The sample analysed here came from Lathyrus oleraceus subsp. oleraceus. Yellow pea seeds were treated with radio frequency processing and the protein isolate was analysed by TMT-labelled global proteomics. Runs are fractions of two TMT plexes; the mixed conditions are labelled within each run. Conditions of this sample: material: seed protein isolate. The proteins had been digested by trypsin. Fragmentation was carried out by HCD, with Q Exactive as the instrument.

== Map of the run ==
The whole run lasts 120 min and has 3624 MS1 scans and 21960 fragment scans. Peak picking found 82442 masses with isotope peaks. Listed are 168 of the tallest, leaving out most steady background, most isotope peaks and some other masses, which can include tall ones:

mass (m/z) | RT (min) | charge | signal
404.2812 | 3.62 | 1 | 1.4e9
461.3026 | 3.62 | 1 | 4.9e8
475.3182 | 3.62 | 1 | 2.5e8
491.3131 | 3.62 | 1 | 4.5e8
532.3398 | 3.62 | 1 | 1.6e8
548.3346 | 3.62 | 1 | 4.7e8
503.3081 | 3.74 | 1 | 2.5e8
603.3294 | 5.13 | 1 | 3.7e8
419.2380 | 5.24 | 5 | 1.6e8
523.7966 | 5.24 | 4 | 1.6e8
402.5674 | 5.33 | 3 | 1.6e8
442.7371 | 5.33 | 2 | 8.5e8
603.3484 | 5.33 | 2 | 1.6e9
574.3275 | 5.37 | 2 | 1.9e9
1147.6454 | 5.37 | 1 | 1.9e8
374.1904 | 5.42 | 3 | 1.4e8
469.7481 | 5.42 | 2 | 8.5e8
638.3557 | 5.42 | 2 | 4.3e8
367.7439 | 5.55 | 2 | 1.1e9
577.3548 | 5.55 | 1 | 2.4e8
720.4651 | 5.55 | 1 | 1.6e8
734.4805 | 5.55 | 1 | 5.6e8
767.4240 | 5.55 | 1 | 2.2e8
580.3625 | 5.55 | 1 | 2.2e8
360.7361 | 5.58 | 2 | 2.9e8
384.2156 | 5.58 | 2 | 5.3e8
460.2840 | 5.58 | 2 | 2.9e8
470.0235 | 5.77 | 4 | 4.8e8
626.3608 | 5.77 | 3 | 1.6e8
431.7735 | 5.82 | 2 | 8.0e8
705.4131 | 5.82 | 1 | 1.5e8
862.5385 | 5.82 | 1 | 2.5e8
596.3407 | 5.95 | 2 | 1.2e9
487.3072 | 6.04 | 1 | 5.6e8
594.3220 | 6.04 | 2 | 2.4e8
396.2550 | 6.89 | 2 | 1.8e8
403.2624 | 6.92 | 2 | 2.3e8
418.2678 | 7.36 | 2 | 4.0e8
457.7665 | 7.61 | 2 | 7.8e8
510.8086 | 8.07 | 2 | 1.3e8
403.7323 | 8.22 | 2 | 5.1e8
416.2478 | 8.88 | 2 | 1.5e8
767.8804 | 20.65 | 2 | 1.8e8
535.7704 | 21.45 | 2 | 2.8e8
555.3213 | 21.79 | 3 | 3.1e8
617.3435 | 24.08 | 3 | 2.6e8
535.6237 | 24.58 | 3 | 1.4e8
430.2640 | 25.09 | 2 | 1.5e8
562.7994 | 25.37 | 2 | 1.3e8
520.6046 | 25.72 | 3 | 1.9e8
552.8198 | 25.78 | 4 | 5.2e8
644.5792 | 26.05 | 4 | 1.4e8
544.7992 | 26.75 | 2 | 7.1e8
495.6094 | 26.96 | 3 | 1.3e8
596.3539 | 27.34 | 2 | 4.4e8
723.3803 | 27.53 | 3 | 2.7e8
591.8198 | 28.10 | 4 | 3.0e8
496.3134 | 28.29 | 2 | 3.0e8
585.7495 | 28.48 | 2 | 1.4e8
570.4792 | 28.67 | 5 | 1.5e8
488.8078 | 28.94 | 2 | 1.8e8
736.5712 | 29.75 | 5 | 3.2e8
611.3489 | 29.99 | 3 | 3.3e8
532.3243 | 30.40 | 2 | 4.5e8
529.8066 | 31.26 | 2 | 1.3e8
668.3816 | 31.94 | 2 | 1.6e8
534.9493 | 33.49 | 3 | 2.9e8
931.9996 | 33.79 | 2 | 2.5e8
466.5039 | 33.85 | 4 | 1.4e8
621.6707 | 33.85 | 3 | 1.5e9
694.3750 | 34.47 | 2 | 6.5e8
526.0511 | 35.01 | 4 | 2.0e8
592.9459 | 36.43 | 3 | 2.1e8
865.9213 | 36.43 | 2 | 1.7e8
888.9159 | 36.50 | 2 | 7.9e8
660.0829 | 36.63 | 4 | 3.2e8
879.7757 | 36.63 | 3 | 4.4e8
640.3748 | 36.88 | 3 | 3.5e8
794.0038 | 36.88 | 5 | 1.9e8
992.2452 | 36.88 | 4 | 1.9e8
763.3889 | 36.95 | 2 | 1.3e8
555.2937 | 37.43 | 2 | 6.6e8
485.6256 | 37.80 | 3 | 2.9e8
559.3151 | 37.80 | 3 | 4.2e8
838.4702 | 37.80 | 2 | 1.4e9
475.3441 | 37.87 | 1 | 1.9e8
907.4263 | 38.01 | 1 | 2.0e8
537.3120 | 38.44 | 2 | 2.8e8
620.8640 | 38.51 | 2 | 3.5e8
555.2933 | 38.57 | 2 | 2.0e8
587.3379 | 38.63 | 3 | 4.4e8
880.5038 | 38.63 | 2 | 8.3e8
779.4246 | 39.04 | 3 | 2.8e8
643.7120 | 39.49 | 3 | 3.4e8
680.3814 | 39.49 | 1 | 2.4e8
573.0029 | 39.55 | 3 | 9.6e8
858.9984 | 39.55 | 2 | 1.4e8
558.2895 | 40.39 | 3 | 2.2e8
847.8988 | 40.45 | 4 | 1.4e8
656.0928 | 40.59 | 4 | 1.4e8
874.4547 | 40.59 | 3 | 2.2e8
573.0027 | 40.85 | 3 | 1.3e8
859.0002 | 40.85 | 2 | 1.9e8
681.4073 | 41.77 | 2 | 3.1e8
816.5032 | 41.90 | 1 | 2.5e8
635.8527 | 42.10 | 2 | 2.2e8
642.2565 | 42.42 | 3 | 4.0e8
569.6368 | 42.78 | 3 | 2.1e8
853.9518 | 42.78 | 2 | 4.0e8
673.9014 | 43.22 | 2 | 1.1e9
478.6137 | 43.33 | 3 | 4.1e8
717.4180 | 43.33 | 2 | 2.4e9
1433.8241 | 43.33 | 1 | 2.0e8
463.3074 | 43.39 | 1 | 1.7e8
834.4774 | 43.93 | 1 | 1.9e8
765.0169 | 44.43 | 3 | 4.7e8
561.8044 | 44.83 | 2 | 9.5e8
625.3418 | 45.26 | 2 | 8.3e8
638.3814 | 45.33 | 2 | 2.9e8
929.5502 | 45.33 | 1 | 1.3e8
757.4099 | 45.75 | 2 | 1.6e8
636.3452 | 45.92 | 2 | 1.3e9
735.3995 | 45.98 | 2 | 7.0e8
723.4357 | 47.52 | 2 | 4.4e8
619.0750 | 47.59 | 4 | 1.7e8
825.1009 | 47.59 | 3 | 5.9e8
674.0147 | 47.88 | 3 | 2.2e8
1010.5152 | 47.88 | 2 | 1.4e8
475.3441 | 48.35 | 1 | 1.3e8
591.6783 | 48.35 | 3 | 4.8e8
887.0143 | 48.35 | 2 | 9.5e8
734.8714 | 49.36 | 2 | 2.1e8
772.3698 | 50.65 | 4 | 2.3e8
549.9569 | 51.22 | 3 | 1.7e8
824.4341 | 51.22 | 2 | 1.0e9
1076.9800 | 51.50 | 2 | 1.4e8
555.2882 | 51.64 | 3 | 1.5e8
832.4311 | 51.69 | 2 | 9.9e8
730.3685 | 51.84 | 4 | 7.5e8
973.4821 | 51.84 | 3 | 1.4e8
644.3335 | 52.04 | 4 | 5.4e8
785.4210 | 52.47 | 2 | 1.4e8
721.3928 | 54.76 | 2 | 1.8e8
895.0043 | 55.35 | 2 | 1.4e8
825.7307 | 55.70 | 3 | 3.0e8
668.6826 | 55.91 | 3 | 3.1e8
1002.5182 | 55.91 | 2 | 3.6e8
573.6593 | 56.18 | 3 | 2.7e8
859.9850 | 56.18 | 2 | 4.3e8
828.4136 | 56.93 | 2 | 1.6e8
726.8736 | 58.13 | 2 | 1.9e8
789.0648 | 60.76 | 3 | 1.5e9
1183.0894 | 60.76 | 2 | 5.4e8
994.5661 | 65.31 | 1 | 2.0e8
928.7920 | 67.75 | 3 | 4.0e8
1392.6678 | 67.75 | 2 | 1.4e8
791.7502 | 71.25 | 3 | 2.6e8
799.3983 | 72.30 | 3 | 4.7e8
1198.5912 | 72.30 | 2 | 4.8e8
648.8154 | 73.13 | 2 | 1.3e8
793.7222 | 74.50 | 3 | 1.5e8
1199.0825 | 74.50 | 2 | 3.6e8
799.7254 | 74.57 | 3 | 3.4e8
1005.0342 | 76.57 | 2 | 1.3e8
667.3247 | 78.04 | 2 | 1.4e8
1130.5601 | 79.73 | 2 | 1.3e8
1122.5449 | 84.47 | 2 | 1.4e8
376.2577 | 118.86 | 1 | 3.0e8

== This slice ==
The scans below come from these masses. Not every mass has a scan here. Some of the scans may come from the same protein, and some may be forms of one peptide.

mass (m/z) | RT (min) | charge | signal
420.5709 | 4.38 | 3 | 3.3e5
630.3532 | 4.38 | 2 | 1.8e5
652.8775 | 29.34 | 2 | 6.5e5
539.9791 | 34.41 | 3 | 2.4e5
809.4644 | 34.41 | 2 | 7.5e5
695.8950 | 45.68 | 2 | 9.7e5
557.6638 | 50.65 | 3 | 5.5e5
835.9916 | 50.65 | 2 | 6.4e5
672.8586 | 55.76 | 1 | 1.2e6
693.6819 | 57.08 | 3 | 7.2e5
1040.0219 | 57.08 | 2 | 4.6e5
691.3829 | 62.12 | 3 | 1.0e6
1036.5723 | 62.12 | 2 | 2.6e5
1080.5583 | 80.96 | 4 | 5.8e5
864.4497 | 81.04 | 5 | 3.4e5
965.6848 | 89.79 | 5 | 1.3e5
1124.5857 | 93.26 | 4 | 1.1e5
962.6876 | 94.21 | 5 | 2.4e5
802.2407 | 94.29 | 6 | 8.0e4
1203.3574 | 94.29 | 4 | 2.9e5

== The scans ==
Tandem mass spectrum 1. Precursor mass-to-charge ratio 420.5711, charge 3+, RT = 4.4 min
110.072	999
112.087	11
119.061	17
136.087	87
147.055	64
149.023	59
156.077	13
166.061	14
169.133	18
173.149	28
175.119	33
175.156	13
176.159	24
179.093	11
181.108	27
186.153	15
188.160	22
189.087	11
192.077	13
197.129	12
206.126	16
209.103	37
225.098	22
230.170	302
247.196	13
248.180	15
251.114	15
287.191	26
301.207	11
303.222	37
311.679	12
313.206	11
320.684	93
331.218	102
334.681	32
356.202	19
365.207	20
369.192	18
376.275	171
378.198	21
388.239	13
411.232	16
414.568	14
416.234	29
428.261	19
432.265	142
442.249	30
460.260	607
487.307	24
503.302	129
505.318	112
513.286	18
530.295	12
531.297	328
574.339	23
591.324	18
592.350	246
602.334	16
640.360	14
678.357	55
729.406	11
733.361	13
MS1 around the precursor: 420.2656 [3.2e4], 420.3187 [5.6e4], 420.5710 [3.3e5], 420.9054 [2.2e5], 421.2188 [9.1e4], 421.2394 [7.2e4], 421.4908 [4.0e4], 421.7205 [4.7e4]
Ranking:
* (tmt)-TEAHSEK(tmt), 0.99
Protein: MBD domain-containing protein (KIW84_077030, A0A9D5A341)
Fragment annotation: y(1) = 376.275; y(2) = 505.318; y(3) = 592.350; y(4) = 729.406; y(4)²⁺ = 365.207; b(1) = 331.218; b(2) = 460.260; b(3) = 531.297; b(4)²⁺ = 334.681; b(5)²⁺ = 378.198; y(2)-H2O = 487.307; y(3)-H2O = 574.339; y(4)-H2O²⁺ = 356.202; b(2)-H2O = 442.249; b(3)-H2O = 513.286; b(5)-H2O²⁺ = 369.192; a(1) = 303.222; a(2) = 432.265; a(3) = 503.302; precursor-H2O³⁺ = 414.568; int. AH-CO = 181.108; int. AH = 209.103; int. HS = 225.098; immonium H = 110.072; intact tag = 230.170

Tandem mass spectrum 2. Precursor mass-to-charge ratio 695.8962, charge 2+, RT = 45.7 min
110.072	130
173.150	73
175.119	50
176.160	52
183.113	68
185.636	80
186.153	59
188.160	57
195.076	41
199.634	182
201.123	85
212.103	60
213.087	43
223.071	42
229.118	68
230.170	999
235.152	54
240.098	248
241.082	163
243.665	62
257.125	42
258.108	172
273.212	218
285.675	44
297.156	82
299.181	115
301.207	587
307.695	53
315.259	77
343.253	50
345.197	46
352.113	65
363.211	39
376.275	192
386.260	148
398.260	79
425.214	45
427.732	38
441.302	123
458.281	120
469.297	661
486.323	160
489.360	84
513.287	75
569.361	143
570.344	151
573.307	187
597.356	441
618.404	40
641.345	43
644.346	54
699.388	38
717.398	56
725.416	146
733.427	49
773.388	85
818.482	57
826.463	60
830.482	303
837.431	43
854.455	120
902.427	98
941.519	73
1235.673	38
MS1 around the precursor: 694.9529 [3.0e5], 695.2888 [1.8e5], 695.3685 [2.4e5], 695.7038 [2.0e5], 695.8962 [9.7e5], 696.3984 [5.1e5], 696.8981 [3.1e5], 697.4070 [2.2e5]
Ranking:
* (tmt)-IDDAEEIK(tmt), 0.90
Protein: MBD domain-containing protein (KIW84_077030, A0A9D5A341)
Fragment annotation: y(1) = 376.275; y(2) = 489.360; y(3) = 618.404; y(5) = 818.482; b(1) = 343.253; b(2) = 458.281; b(3) = 573.307; b(4) = 644.346; b(5) = 773.388; b(6) = 902.427; a(1) = 315.259; intact tag = 230.170

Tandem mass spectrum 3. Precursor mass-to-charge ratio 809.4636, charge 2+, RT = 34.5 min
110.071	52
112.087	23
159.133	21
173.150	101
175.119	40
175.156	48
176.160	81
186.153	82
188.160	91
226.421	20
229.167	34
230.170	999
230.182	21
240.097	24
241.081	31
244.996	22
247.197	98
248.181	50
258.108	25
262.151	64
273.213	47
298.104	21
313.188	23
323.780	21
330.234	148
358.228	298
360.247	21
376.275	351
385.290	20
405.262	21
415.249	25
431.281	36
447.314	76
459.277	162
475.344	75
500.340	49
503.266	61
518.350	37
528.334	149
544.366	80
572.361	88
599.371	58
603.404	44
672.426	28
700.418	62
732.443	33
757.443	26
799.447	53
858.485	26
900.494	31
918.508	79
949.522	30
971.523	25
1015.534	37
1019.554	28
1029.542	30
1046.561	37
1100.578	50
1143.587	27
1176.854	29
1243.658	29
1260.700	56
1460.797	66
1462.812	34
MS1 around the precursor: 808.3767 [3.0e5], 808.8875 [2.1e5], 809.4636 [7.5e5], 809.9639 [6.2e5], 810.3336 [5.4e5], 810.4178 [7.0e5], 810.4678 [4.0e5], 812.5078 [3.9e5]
Ranking:
* (tmt)-QTIQGEEQVK(tmt), 0.99
Protein: MBD domain-containing protein (KIW84_077030, A0A9D5A341)
Fragment annotation: y(1) = 376.275; y(2) = 475.344; y(3) = 603.404; y(4) = 732.443; y(6) = 918.508; y(7) = 1046.561; y(9) = 1260.700; b(1) = 358.228; b(2) = 459.277; b(3) = 572.361; b(4) = 700.418; b(5) = 757.443; b(7) = 1015.534; b(8) = 1143.587; y(6)-H2O = 900.494; y(7)-NH3 = 1029.542; a(1) = 330.234; a(2) = 431.281; a(3) = 544.366; a(4) = 672.426; intact tag = 230.170

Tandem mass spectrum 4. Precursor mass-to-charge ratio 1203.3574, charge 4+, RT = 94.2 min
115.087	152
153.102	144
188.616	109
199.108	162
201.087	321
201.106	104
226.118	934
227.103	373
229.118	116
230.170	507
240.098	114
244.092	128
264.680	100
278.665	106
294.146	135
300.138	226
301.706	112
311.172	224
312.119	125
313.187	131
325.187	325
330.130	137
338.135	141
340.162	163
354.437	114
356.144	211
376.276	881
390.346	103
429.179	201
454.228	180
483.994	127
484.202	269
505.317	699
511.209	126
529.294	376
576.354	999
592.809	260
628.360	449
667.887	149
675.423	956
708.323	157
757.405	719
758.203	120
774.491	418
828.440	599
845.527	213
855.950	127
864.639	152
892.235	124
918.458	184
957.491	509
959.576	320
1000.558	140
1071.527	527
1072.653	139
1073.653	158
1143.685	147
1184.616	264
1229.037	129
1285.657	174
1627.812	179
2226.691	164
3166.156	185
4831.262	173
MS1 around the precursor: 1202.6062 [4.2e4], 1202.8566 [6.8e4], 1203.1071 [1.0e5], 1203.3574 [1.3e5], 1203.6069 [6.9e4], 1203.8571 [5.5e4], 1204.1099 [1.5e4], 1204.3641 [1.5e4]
Ranking:
* (tmt)-QGNVEAENLTVENPQVEETPMAEPEEQLAEEALNAVVAEK(tmt) at M+3, 0.90
Protein: MBD domain-containing protein (KIW84_077030, A0A9D5A341)
Fragment annotation: y(1) = 376.276; y(2) = 505.317; y(3) = 576.354; y(4) = 675.423; y(5) = 774.491; y(6) = 845.527; y(7) = 959.576; y(8) = 1072.653; y(9) = 1143.685; b(3) = 529.294; b(4) = 628.360; b(5) = 757.405; b(6) = 828.440; b(7) = 957.491; b(8) = 1071.527; b(9) = 1184.616; b(10) = 1285.657; b(13) = 1627.812; int. TP = 199.108; int. EA = 201.087; int. PQ = 226.118; int. EP = 227.103; int. VE = 229.118; int. EN = 244.092; int. PMA = 300.138; int. EAE-H2O = 312.119; int. QLA = 313.187; int. PQV = 325.187; int. EAE = 330.130; int. EPE-H2O = 338.135; int. NPQ = 340.162; int. EPE = 356.144; int. PMAE = 429.179; int. PQVE = 454.228; int. PEEQ = 484.202; intact tag = 230.170; y(8) iso1 = 1073.653

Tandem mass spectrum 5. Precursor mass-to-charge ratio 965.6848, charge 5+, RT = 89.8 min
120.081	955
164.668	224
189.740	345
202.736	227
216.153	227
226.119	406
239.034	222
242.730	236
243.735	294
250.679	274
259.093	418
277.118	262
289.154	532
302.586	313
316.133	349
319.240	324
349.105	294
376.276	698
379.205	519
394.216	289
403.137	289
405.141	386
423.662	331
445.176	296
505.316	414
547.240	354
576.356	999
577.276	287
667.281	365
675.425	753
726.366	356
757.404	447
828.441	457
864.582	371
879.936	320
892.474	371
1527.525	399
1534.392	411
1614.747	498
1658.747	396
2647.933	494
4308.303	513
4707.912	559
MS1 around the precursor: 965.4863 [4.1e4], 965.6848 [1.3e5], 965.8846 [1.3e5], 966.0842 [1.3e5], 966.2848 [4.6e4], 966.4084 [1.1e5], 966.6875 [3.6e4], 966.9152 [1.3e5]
Ranking:
* (tmt)-QGNVEAENLTVENPQVEETPM(ox)AEPEEQLAEEALNAVVAEK(tmt) at M+1, 0.35
* (tmt)-QGNVEAENLTVENP(ox)QVEETPMAEPEEQLAEEALNAVVAEK(tmt) at M+1, 0.05
* (tmt)-QGNVEAENLTVENPQVEETP(ox)MAEPEEQLAEEALNAVVAEK(tmt) at M+1, 0.05
* (tmt)-QGNVEAENLTVENPQVEETPMAEP(ox)EEQLAEEALNAVVAEK(tmt) at M+1, 0.05
* none of these, 0.50
Protein: MBD domain-containing protein (KIW84_077030, A0A9D5A341), if the peptide is right
Fragment annotation (first sequence): y(1) = 376.276; y(2) = 505.316; y(3) = 576.356; y(4) = 675.425; b(5) = 757.404; b(6) = 828.441; int. PM(ox)A = 316.133; int. PM(ox)AE = 445.176

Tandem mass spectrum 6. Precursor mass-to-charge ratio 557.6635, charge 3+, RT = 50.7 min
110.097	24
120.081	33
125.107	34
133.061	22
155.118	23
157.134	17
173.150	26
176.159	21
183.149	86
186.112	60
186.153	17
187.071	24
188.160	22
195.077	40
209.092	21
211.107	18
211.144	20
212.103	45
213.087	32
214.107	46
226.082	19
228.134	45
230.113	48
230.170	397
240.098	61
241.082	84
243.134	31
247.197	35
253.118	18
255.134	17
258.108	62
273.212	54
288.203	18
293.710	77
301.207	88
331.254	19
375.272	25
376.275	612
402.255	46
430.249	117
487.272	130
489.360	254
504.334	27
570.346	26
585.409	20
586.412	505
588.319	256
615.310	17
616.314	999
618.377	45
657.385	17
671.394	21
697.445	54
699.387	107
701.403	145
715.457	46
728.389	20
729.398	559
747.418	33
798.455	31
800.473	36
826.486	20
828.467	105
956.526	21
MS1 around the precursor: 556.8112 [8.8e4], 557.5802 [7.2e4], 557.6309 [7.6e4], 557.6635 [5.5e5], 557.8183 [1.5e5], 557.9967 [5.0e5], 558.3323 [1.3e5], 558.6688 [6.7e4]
Ranking:
* (tmt)-AEGELVQEPLK(tmt), 0.99
Protein: MBD domain-containing protein (KIW84_077030, A0A9D5A341)
Fragment annotation: y(1) = 376.275; y(2) = 489.360; y(3) = 586.412; y(3)²⁺ = 293.710; y(4) = 715.457; b(1) = 301.207; b(2) = 430.249; b(3) = 487.272; b(4) = 616.314; b(5) = 729.398; b(6) = 828.467; b(7) = 956.526; y(4)-H2O = 697.445; y(5)-NH3 = 826.486; a(1) = 273.212; a(2) = 402.255; a(4) = 588.319; a(5) = 701.403; a(6) = 800.473; int. PL-CO = 183.149; int. EG = 187.071; int. PL = 211.144; int. VQ = 228.134; int. QE-CO = 230.113; int. QE-H2O = 240.098; int. EL = 243.134; int. QE = 258.108; intact tag = 230.170

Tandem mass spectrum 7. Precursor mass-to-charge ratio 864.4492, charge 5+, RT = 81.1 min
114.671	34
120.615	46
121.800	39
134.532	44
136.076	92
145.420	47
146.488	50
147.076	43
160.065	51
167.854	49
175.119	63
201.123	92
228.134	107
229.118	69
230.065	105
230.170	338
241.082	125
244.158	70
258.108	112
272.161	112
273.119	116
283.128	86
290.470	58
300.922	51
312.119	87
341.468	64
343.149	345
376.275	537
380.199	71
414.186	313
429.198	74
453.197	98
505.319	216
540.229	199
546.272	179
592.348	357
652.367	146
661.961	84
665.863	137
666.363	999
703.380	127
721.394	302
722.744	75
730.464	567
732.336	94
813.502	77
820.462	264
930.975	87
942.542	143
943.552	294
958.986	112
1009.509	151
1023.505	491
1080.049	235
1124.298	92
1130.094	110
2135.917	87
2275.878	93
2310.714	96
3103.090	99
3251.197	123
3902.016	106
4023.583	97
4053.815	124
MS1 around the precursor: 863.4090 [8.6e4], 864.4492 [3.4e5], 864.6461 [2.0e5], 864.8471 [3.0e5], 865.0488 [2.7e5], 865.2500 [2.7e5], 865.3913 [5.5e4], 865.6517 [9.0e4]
Ranking:
* (tmt)-SNDADEIK(tmt)PSNTEGELVQEASNAVVEEAIVESEK(tmt), 0.90
Protein: MBD domain-containing protein (KIW84_077030, A0A9D5A341)
Fragment annotation: y(1) = 376.275; y(2) = 505.319; y(3) = 592.348; y(4) = 721.394; y(5) = 820.462; b(3) = 546.272; b(5) = 732.336; b(8)²⁺ = 666.363; b(14)²⁺ = 958.986; b(15)²⁺ = 1023.505; b(16)²⁺ = 1080.049; y(2)-H2O²⁺ = 244.158; y(4)-H2O = 703.380; int. VE-CO = 201.123; int. VQ = 228.134; int. VE = 229.118; int. QE = 258.108; int. ASN = 273.119; int. ADEI = 429.198; intact tag = 230.170

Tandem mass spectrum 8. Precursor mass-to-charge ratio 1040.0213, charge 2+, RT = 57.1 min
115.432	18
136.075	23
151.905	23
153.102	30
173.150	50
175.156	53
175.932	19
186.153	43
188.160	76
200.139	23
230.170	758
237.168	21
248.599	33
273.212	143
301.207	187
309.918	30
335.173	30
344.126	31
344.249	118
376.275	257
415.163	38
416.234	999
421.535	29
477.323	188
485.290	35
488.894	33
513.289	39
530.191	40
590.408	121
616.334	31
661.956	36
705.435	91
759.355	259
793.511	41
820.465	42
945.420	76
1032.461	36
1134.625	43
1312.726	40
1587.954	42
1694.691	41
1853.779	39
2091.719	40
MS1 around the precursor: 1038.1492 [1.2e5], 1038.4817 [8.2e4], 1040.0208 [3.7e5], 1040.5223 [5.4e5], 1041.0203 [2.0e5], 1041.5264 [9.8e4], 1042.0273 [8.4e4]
Ranking:
* (tmt)-ADPMDADSNIDDITK(tmt), 0.99
Protein: MBD domain-containing protein (KIW84_077030, A0A9D5A341)
Fragment annotation: y(1) = 376.275; y(2) = 477.323; y(3) = 590.408; y(4) = 705.435; y(5) = 820.465; y(8) = 1134.625; b(1) = 301.207; b(2) = 416.234; b(3) = 513.289; b(5) = 759.355; b(7) = 945.420; b(8) = 1032.461; a(1) = 273.212; a(3) = 485.290; int. DPM = 344.126; int. PMDA = 415.163; int. PMDAD = 530.191; intact tag = 230.170

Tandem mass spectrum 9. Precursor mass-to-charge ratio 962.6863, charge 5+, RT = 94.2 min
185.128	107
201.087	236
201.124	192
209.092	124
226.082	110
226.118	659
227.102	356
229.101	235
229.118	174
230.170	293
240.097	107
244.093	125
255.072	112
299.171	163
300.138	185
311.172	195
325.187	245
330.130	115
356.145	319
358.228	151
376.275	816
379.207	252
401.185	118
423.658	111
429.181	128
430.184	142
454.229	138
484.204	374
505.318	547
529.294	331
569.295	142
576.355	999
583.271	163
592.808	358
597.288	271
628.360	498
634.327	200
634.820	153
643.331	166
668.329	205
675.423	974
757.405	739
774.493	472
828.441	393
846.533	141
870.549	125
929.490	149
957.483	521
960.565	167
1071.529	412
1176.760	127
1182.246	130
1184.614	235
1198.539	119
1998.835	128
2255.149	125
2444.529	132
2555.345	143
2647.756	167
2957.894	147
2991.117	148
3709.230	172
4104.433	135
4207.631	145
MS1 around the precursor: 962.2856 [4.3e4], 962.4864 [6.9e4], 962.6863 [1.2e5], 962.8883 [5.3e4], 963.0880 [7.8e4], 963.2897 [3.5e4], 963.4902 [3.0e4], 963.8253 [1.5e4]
Ranking:
* (tmt)-QGNVEAENLTVENPQVEETPMAEPEEQLAEEALNAVVAEK(tmt) at M+2, 0.60
* (tmt)-QGNVEAENLTVENPQVEETPMAEPEEQLAEEALN(deam)AVVAEK(tmt) at M+1, 0.25
* none of these, 0.15
Protein: MBD domain-containing protein (KIW84_077030, A0A9D5A341)
Fragment annotation (first sequence): y(1) = 376.275; y(2) = 505.318; y(3) = 576.355; y(4) = 675.423; y(5) = 774.493; b(1) = 358.228; b(3) = 529.294; b(4) = 628.360; b(5) = 757.405; b(6) = 828.441; b(7) = 957.483; b(8) = 1071.529; b(9) = 1184.614; a(7) = 929.490; int. LA = 185.128; int. EA = 201.087; int. TV = 201.124; int. EP-H2O = 209.092; int. EN-H2O = 226.082; int. PQ = 226.118; int. EP = 227.102; int. PM = 229.101; int. VE = 229.118; int. EN = 244.093; int. ALN = 299.171; int. PMA = 300.138; int. PQV = 325.187; int. EAE = 330.130; int. EPE = 356.145; int. TPMA = 401.185; int. PMAE = 429.181; int. PQVE = 454.229; int. PEEQ = 484.204; int. PQVEE = 583.271; int. PEEQL = 597.288; int. PEEQLA = 668.329; intact tag = 230.170

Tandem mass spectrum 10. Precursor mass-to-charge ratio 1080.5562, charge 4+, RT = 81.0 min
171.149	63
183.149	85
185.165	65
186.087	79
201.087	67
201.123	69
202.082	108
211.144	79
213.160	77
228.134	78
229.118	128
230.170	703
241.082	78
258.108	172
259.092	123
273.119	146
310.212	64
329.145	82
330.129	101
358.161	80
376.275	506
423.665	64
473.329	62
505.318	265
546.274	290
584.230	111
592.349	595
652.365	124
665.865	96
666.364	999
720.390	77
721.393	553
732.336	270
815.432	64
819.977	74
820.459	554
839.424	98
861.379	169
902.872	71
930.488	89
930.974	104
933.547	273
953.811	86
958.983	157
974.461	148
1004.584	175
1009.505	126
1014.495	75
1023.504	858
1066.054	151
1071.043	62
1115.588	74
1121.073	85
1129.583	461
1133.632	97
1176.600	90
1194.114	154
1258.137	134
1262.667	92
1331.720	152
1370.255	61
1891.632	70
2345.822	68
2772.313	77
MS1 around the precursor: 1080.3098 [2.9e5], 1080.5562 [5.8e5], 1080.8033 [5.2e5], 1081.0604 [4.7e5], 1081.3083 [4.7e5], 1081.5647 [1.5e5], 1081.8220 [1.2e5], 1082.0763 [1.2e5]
Ranking:
* (tmt)-SNDADEIK(tmt)PSNTEGELVQEASNAVVEEAIVESEK(tmt) at M+1, 0.80
* (tmt)-SNDADEIK(tmt)PSNTEGELVQEASN(deam)AVVEEAIVESEK(tmt), 0.15
Protein: MBD domain-containing protein (KIW84_077030, A0A9D5A341)
Fragment annotation (first sequence): y(1) = 376.275; y(2) = 505.318; y(3) = 592.349; y(4) = 721.393; y(5) = 820.459; y(6) = 933.547; y(7) = 1004.584; y(8) = 1133.632; y(9) = 1262.667; y(27)³⁺ = 1115.588; b(3) = 546.274; b(5) = 732.336; b(6) = 861.379; b(7) = 974.461; b(8) = 1331.720; b(8)²⁺ = 666.364; b(11)²⁺ = 815.432; b(14)²⁺ = 958.983; b(15)²⁺ = 1023.504; b(17)²⁺ = 1129.583; b(19)²⁺ = 1258.137; b(15)-H2O²⁺ = 1014.495; b(16)-H2O²⁺ = 1071.043; b(17)-NH3²⁺ = 1121.073; int. LV-CO = 185.165; int. NA = 186.087; int. EA = 201.087; int. VE-CO = 201.123; int. SN = 202.082; int. LV = 213.160; int. VQ = 228.134; int. VE = 229.118; int. EE-H2O = 241.082; int. QE = 258.108; int. EE = 259.092; int. ASN = 273.119; int. QEA = 329.145; int. EEA = 330.129; int. DEI = 358.161; intact tag = 230.170

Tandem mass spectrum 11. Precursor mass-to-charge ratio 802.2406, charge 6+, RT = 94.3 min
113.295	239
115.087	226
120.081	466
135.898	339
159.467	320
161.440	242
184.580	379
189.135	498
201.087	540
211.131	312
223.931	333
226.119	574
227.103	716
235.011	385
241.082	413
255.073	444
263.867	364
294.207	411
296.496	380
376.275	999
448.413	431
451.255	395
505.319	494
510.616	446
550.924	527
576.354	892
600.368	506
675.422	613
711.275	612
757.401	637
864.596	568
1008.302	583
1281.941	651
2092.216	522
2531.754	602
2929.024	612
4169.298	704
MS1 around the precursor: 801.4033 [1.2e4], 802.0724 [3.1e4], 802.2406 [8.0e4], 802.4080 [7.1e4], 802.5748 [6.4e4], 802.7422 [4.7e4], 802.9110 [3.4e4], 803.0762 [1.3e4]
Ranking:
* (tmt)-QGNVEAENLTVENPQVEETPMAEPEEQLAEEALNAVVAEK(tmt) at M+1, 0.55
* none of these, 0.45
Protein: MBD domain-containing protein (KIW84_077030, A0A9D5A341), if the peptide is right
Fragment annotation: y(1) = 376.275; y(2) = 505.319; y(3) = 576.354; y(4) = 675.422; b(5) = 757.401

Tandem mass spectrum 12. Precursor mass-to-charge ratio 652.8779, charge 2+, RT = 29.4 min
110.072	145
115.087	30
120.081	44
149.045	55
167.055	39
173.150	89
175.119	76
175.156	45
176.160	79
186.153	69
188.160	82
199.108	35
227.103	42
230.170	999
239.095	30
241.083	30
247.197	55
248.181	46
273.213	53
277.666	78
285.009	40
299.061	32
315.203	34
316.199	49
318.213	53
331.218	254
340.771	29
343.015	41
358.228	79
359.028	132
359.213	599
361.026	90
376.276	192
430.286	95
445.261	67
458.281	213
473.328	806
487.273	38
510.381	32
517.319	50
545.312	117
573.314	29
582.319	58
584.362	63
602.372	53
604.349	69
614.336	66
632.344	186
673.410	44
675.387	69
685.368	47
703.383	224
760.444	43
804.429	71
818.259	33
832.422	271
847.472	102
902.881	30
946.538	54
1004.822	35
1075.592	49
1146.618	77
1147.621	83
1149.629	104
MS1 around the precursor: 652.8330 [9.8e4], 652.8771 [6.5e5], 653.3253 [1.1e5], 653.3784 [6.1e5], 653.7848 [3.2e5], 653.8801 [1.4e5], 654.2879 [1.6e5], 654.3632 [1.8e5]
Ranking:
* (tmt)-EVSSAEPK(tmt), 0.99
Protein: MBD domain-containing protein (KIW84_077030, A0A9D5A341)
Fragment annotation: y(1) = 376.276; y(2) = 473.328; y(3) = 602.372; y(4) = 673.410; y(5) = 760.444; y(6) = 847.472; y(7) = 946.538; b(1) = 359.213; b(2) = 458.281; b(3) = 545.312; b(4) = 632.344; b(5) = 703.383; b(6) = 832.422; y(3)-H2O = 584.362; b(4)-H2O = 614.336; b(5)-H2O = 685.368; a(1) = 331.218; a(2) = 430.286; a(3) = 517.319; a(4) = 604.349; a(5) = 675.387; a(6) = 804.429; int. EP-CO = 199.108; int. EP = 227.103; intact tag = 230.170

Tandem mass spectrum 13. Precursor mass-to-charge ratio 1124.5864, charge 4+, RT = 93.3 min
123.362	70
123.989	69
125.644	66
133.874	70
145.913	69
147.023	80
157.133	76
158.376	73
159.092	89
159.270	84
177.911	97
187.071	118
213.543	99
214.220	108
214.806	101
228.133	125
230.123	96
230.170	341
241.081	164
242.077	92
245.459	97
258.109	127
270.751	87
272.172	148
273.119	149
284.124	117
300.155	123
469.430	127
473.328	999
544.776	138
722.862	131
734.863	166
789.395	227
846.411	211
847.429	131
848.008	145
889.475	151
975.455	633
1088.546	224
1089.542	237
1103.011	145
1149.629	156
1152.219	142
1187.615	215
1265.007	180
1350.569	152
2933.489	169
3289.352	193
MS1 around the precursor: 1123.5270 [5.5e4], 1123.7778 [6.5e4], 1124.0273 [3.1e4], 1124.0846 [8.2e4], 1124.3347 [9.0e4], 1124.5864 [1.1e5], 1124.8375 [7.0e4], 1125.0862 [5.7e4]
Ranking:
* (tmt)-QSNTEGELVQEASNAVVEEAIVESEK(tmt)DLFSAEEPK(tmt) at M+2, 0.60
* none of these, 0.40
Protein: MBD domain-containing protein (KIW84_077030, A0A9D5A341), if the peptide is right
Fragment annotation: y(2) = 473.328; y(6) = 889.475; y(8) = 1149.629; b(5) = 789.395; b(6) = 846.411; b(7) = 975.455; b(8) = 1088.546; b(9) = 1187.615; int. ASN = 273.119; int. GEL = 300.155; intact tag = 230.170; b(8) iso1 = 1089.542

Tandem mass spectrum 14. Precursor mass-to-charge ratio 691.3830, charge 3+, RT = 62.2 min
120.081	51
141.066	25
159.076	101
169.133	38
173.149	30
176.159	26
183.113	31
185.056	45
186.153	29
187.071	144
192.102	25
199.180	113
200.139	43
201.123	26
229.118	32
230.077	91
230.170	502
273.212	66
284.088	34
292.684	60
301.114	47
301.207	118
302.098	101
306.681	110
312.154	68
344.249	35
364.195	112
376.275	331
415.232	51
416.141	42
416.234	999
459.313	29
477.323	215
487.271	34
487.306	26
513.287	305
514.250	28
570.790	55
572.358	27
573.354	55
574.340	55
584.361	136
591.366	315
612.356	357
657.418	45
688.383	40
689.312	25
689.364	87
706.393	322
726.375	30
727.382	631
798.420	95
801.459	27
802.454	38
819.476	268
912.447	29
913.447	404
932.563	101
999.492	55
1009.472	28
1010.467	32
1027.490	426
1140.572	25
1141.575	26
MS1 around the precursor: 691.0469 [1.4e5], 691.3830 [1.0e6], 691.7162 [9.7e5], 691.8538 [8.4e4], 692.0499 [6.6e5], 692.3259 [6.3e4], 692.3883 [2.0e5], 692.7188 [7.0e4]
Ranking:
* (tmt)-ADPVDADNIIIDNTK(tmt), 0.99
Protein: MBD domain-containing protein (KIW84_077030, A0A9D5A341)
Fragment annotation: y(1) = 376.275; y(2) = 477.323; y(3) = 591.366; y(4) = 706.393; y(5) = 819.476; y(6) = 932.563; b(1) = 301.207; b(2) = 416.234; b(3) = 513.287; b(4) = 612.356; b(5) = 727.382; b(6) = 798.420; b(7) = 913.447; b(8) = 1027.490; b(9) = 1140.572; y(2)-H2O = 459.313; y(3)-H2O = 573.354; y(3)-NH3 = 574.340; y(4)-H2O = 688.383; y(4)-NH3 = 689.364; y(5)-H2O = 801.459; y(5)-NH3 = 802.454; b(8)-H2O = 1009.472; b(8)-NH3 = 1010.467; a(1) = 273.212; a(4) = 584.361; a(8) = 999.492; int. DA-CO = 159.076; int. DA = 187.071; int. ID-CO = 201.123; int. ID = 229.118; int. DN = 230.077; int. ADN = 301.114; int. DAD = 302.098; int. DPV = 312.154; int. DADN = 416.141; intact tag = 230.170; b(9) iso1 = 1141.575

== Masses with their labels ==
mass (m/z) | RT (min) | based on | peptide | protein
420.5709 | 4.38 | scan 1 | (tmt)-TEAHSEK(tmt) | MBD domain-containing protein (A0A9D5A341)
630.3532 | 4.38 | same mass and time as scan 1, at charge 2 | (tmt)-TEAHSEK(tmt) | MBD domain-containing protein (A0A9D5A341)
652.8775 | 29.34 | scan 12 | (tmt)-EVSSAEPK(tmt) | MBD domain-containing protein (A0A9D5A341)
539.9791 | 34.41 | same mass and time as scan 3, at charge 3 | (tmt)-QTIQGEEQVK(tmt) | MBD domain-containing protein (A0A9D5A341)
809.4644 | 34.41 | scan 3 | (tmt)-QTIQGEEQVK(tmt) | MBD domain-containing protein (A0A9D5A341)
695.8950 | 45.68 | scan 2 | (tmt)-IDDAEEIK(tmt) | MBD domain-containing protein (A0A9D5A341)
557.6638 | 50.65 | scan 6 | (tmt)-AEGELVQEPLK(tmt) | MBD domain-containing protein (A0A9D5A341)
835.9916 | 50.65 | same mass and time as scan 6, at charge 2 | (tmt)-AEGELVQEPLK(tmt) | MBD domain-containing protein (A0A9D5A341)
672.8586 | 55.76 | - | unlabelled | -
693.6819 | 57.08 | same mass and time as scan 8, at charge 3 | (tmt)-ADPMDADSNIDDITK(tmt) | MBD domain-containing protein (A0A9D5A341)
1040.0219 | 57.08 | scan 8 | (tmt)-ADPMDADSNIDDITK(tmt) | MBD domain-containing protein (A0A9D5A341)
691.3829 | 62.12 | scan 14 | (tmt)-ADPVDADNIIIDNTK(tmt) | MBD domain-containing protein (A0A9D5A341)
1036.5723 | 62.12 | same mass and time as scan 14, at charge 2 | (tmt)-ADPVDADNIIIDNTK(tmt) | MBD domain-containing protein (A0A9D5A341)
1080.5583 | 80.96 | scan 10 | (tmt)-SNDADEIK(tmt)PSNTEGELVQEASNAVVEEAIVESEK(tmt) at M+1 (uncertain) | MBD domain-containing protein (A0A9D5A341)
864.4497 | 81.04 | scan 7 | (tmt)-SNDADEIK(tmt)PSNTEGELVQEASNAVVEEAIVESEK(tmt) | MBD domain-containing protein (A0A9D5A341)
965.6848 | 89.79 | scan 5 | (tmt)-QGNVEAENLTVENPQVEETPM(ox)AEPEEQLAEEALNAVVAEK(tmt) at M+1 (only a guess) | MBD domain-containing protein (A0A9D5A341), if the peptide is right
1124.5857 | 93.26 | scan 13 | (tmt)-QSNTEGELVQEASNAVVEEAIVESEK(tmt)DLFSAEEPK(tmt) at M+2 (uncertain) | MBD domain-containing protein (A0A9D5A341), if the peptide is right
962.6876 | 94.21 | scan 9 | (tmt)-QGNVEAENLTVENPQVEETPMAEPEEQLAEEALNAVVAEK(tmt) at M+2 (uncertain) | MBD domain-containing protein (A0A9D5A341)
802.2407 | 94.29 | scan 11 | (tmt)-QGNVEAENLTVENPQVEETPMAEPEEQLAEEALNAVVAEK(tmt) at M+1 (uncertain) | MBD domain-containing protein (A0A9D5A341), if the peptide is right
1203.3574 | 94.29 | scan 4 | (tmt)-QGNVEAENLTVENPQVEETPMAEPEEQLAEEALNAVVAEK(tmt) at M+3 | MBD domain-containing protein (A0A9D5A341)

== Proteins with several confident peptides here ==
- Scans 1, 2, 3, 4, 6, 7, 8, 9, 10, 12 and 14: 9 peptides of MBD domain-containing protein (KIW84_077030, A0A9D5A341). These scans cover residues 175-181, 250-260, 413-454, 512-526, 570-632 and 687-696 of its 709 residues. Scans 5, 11 and 13 may belong here too.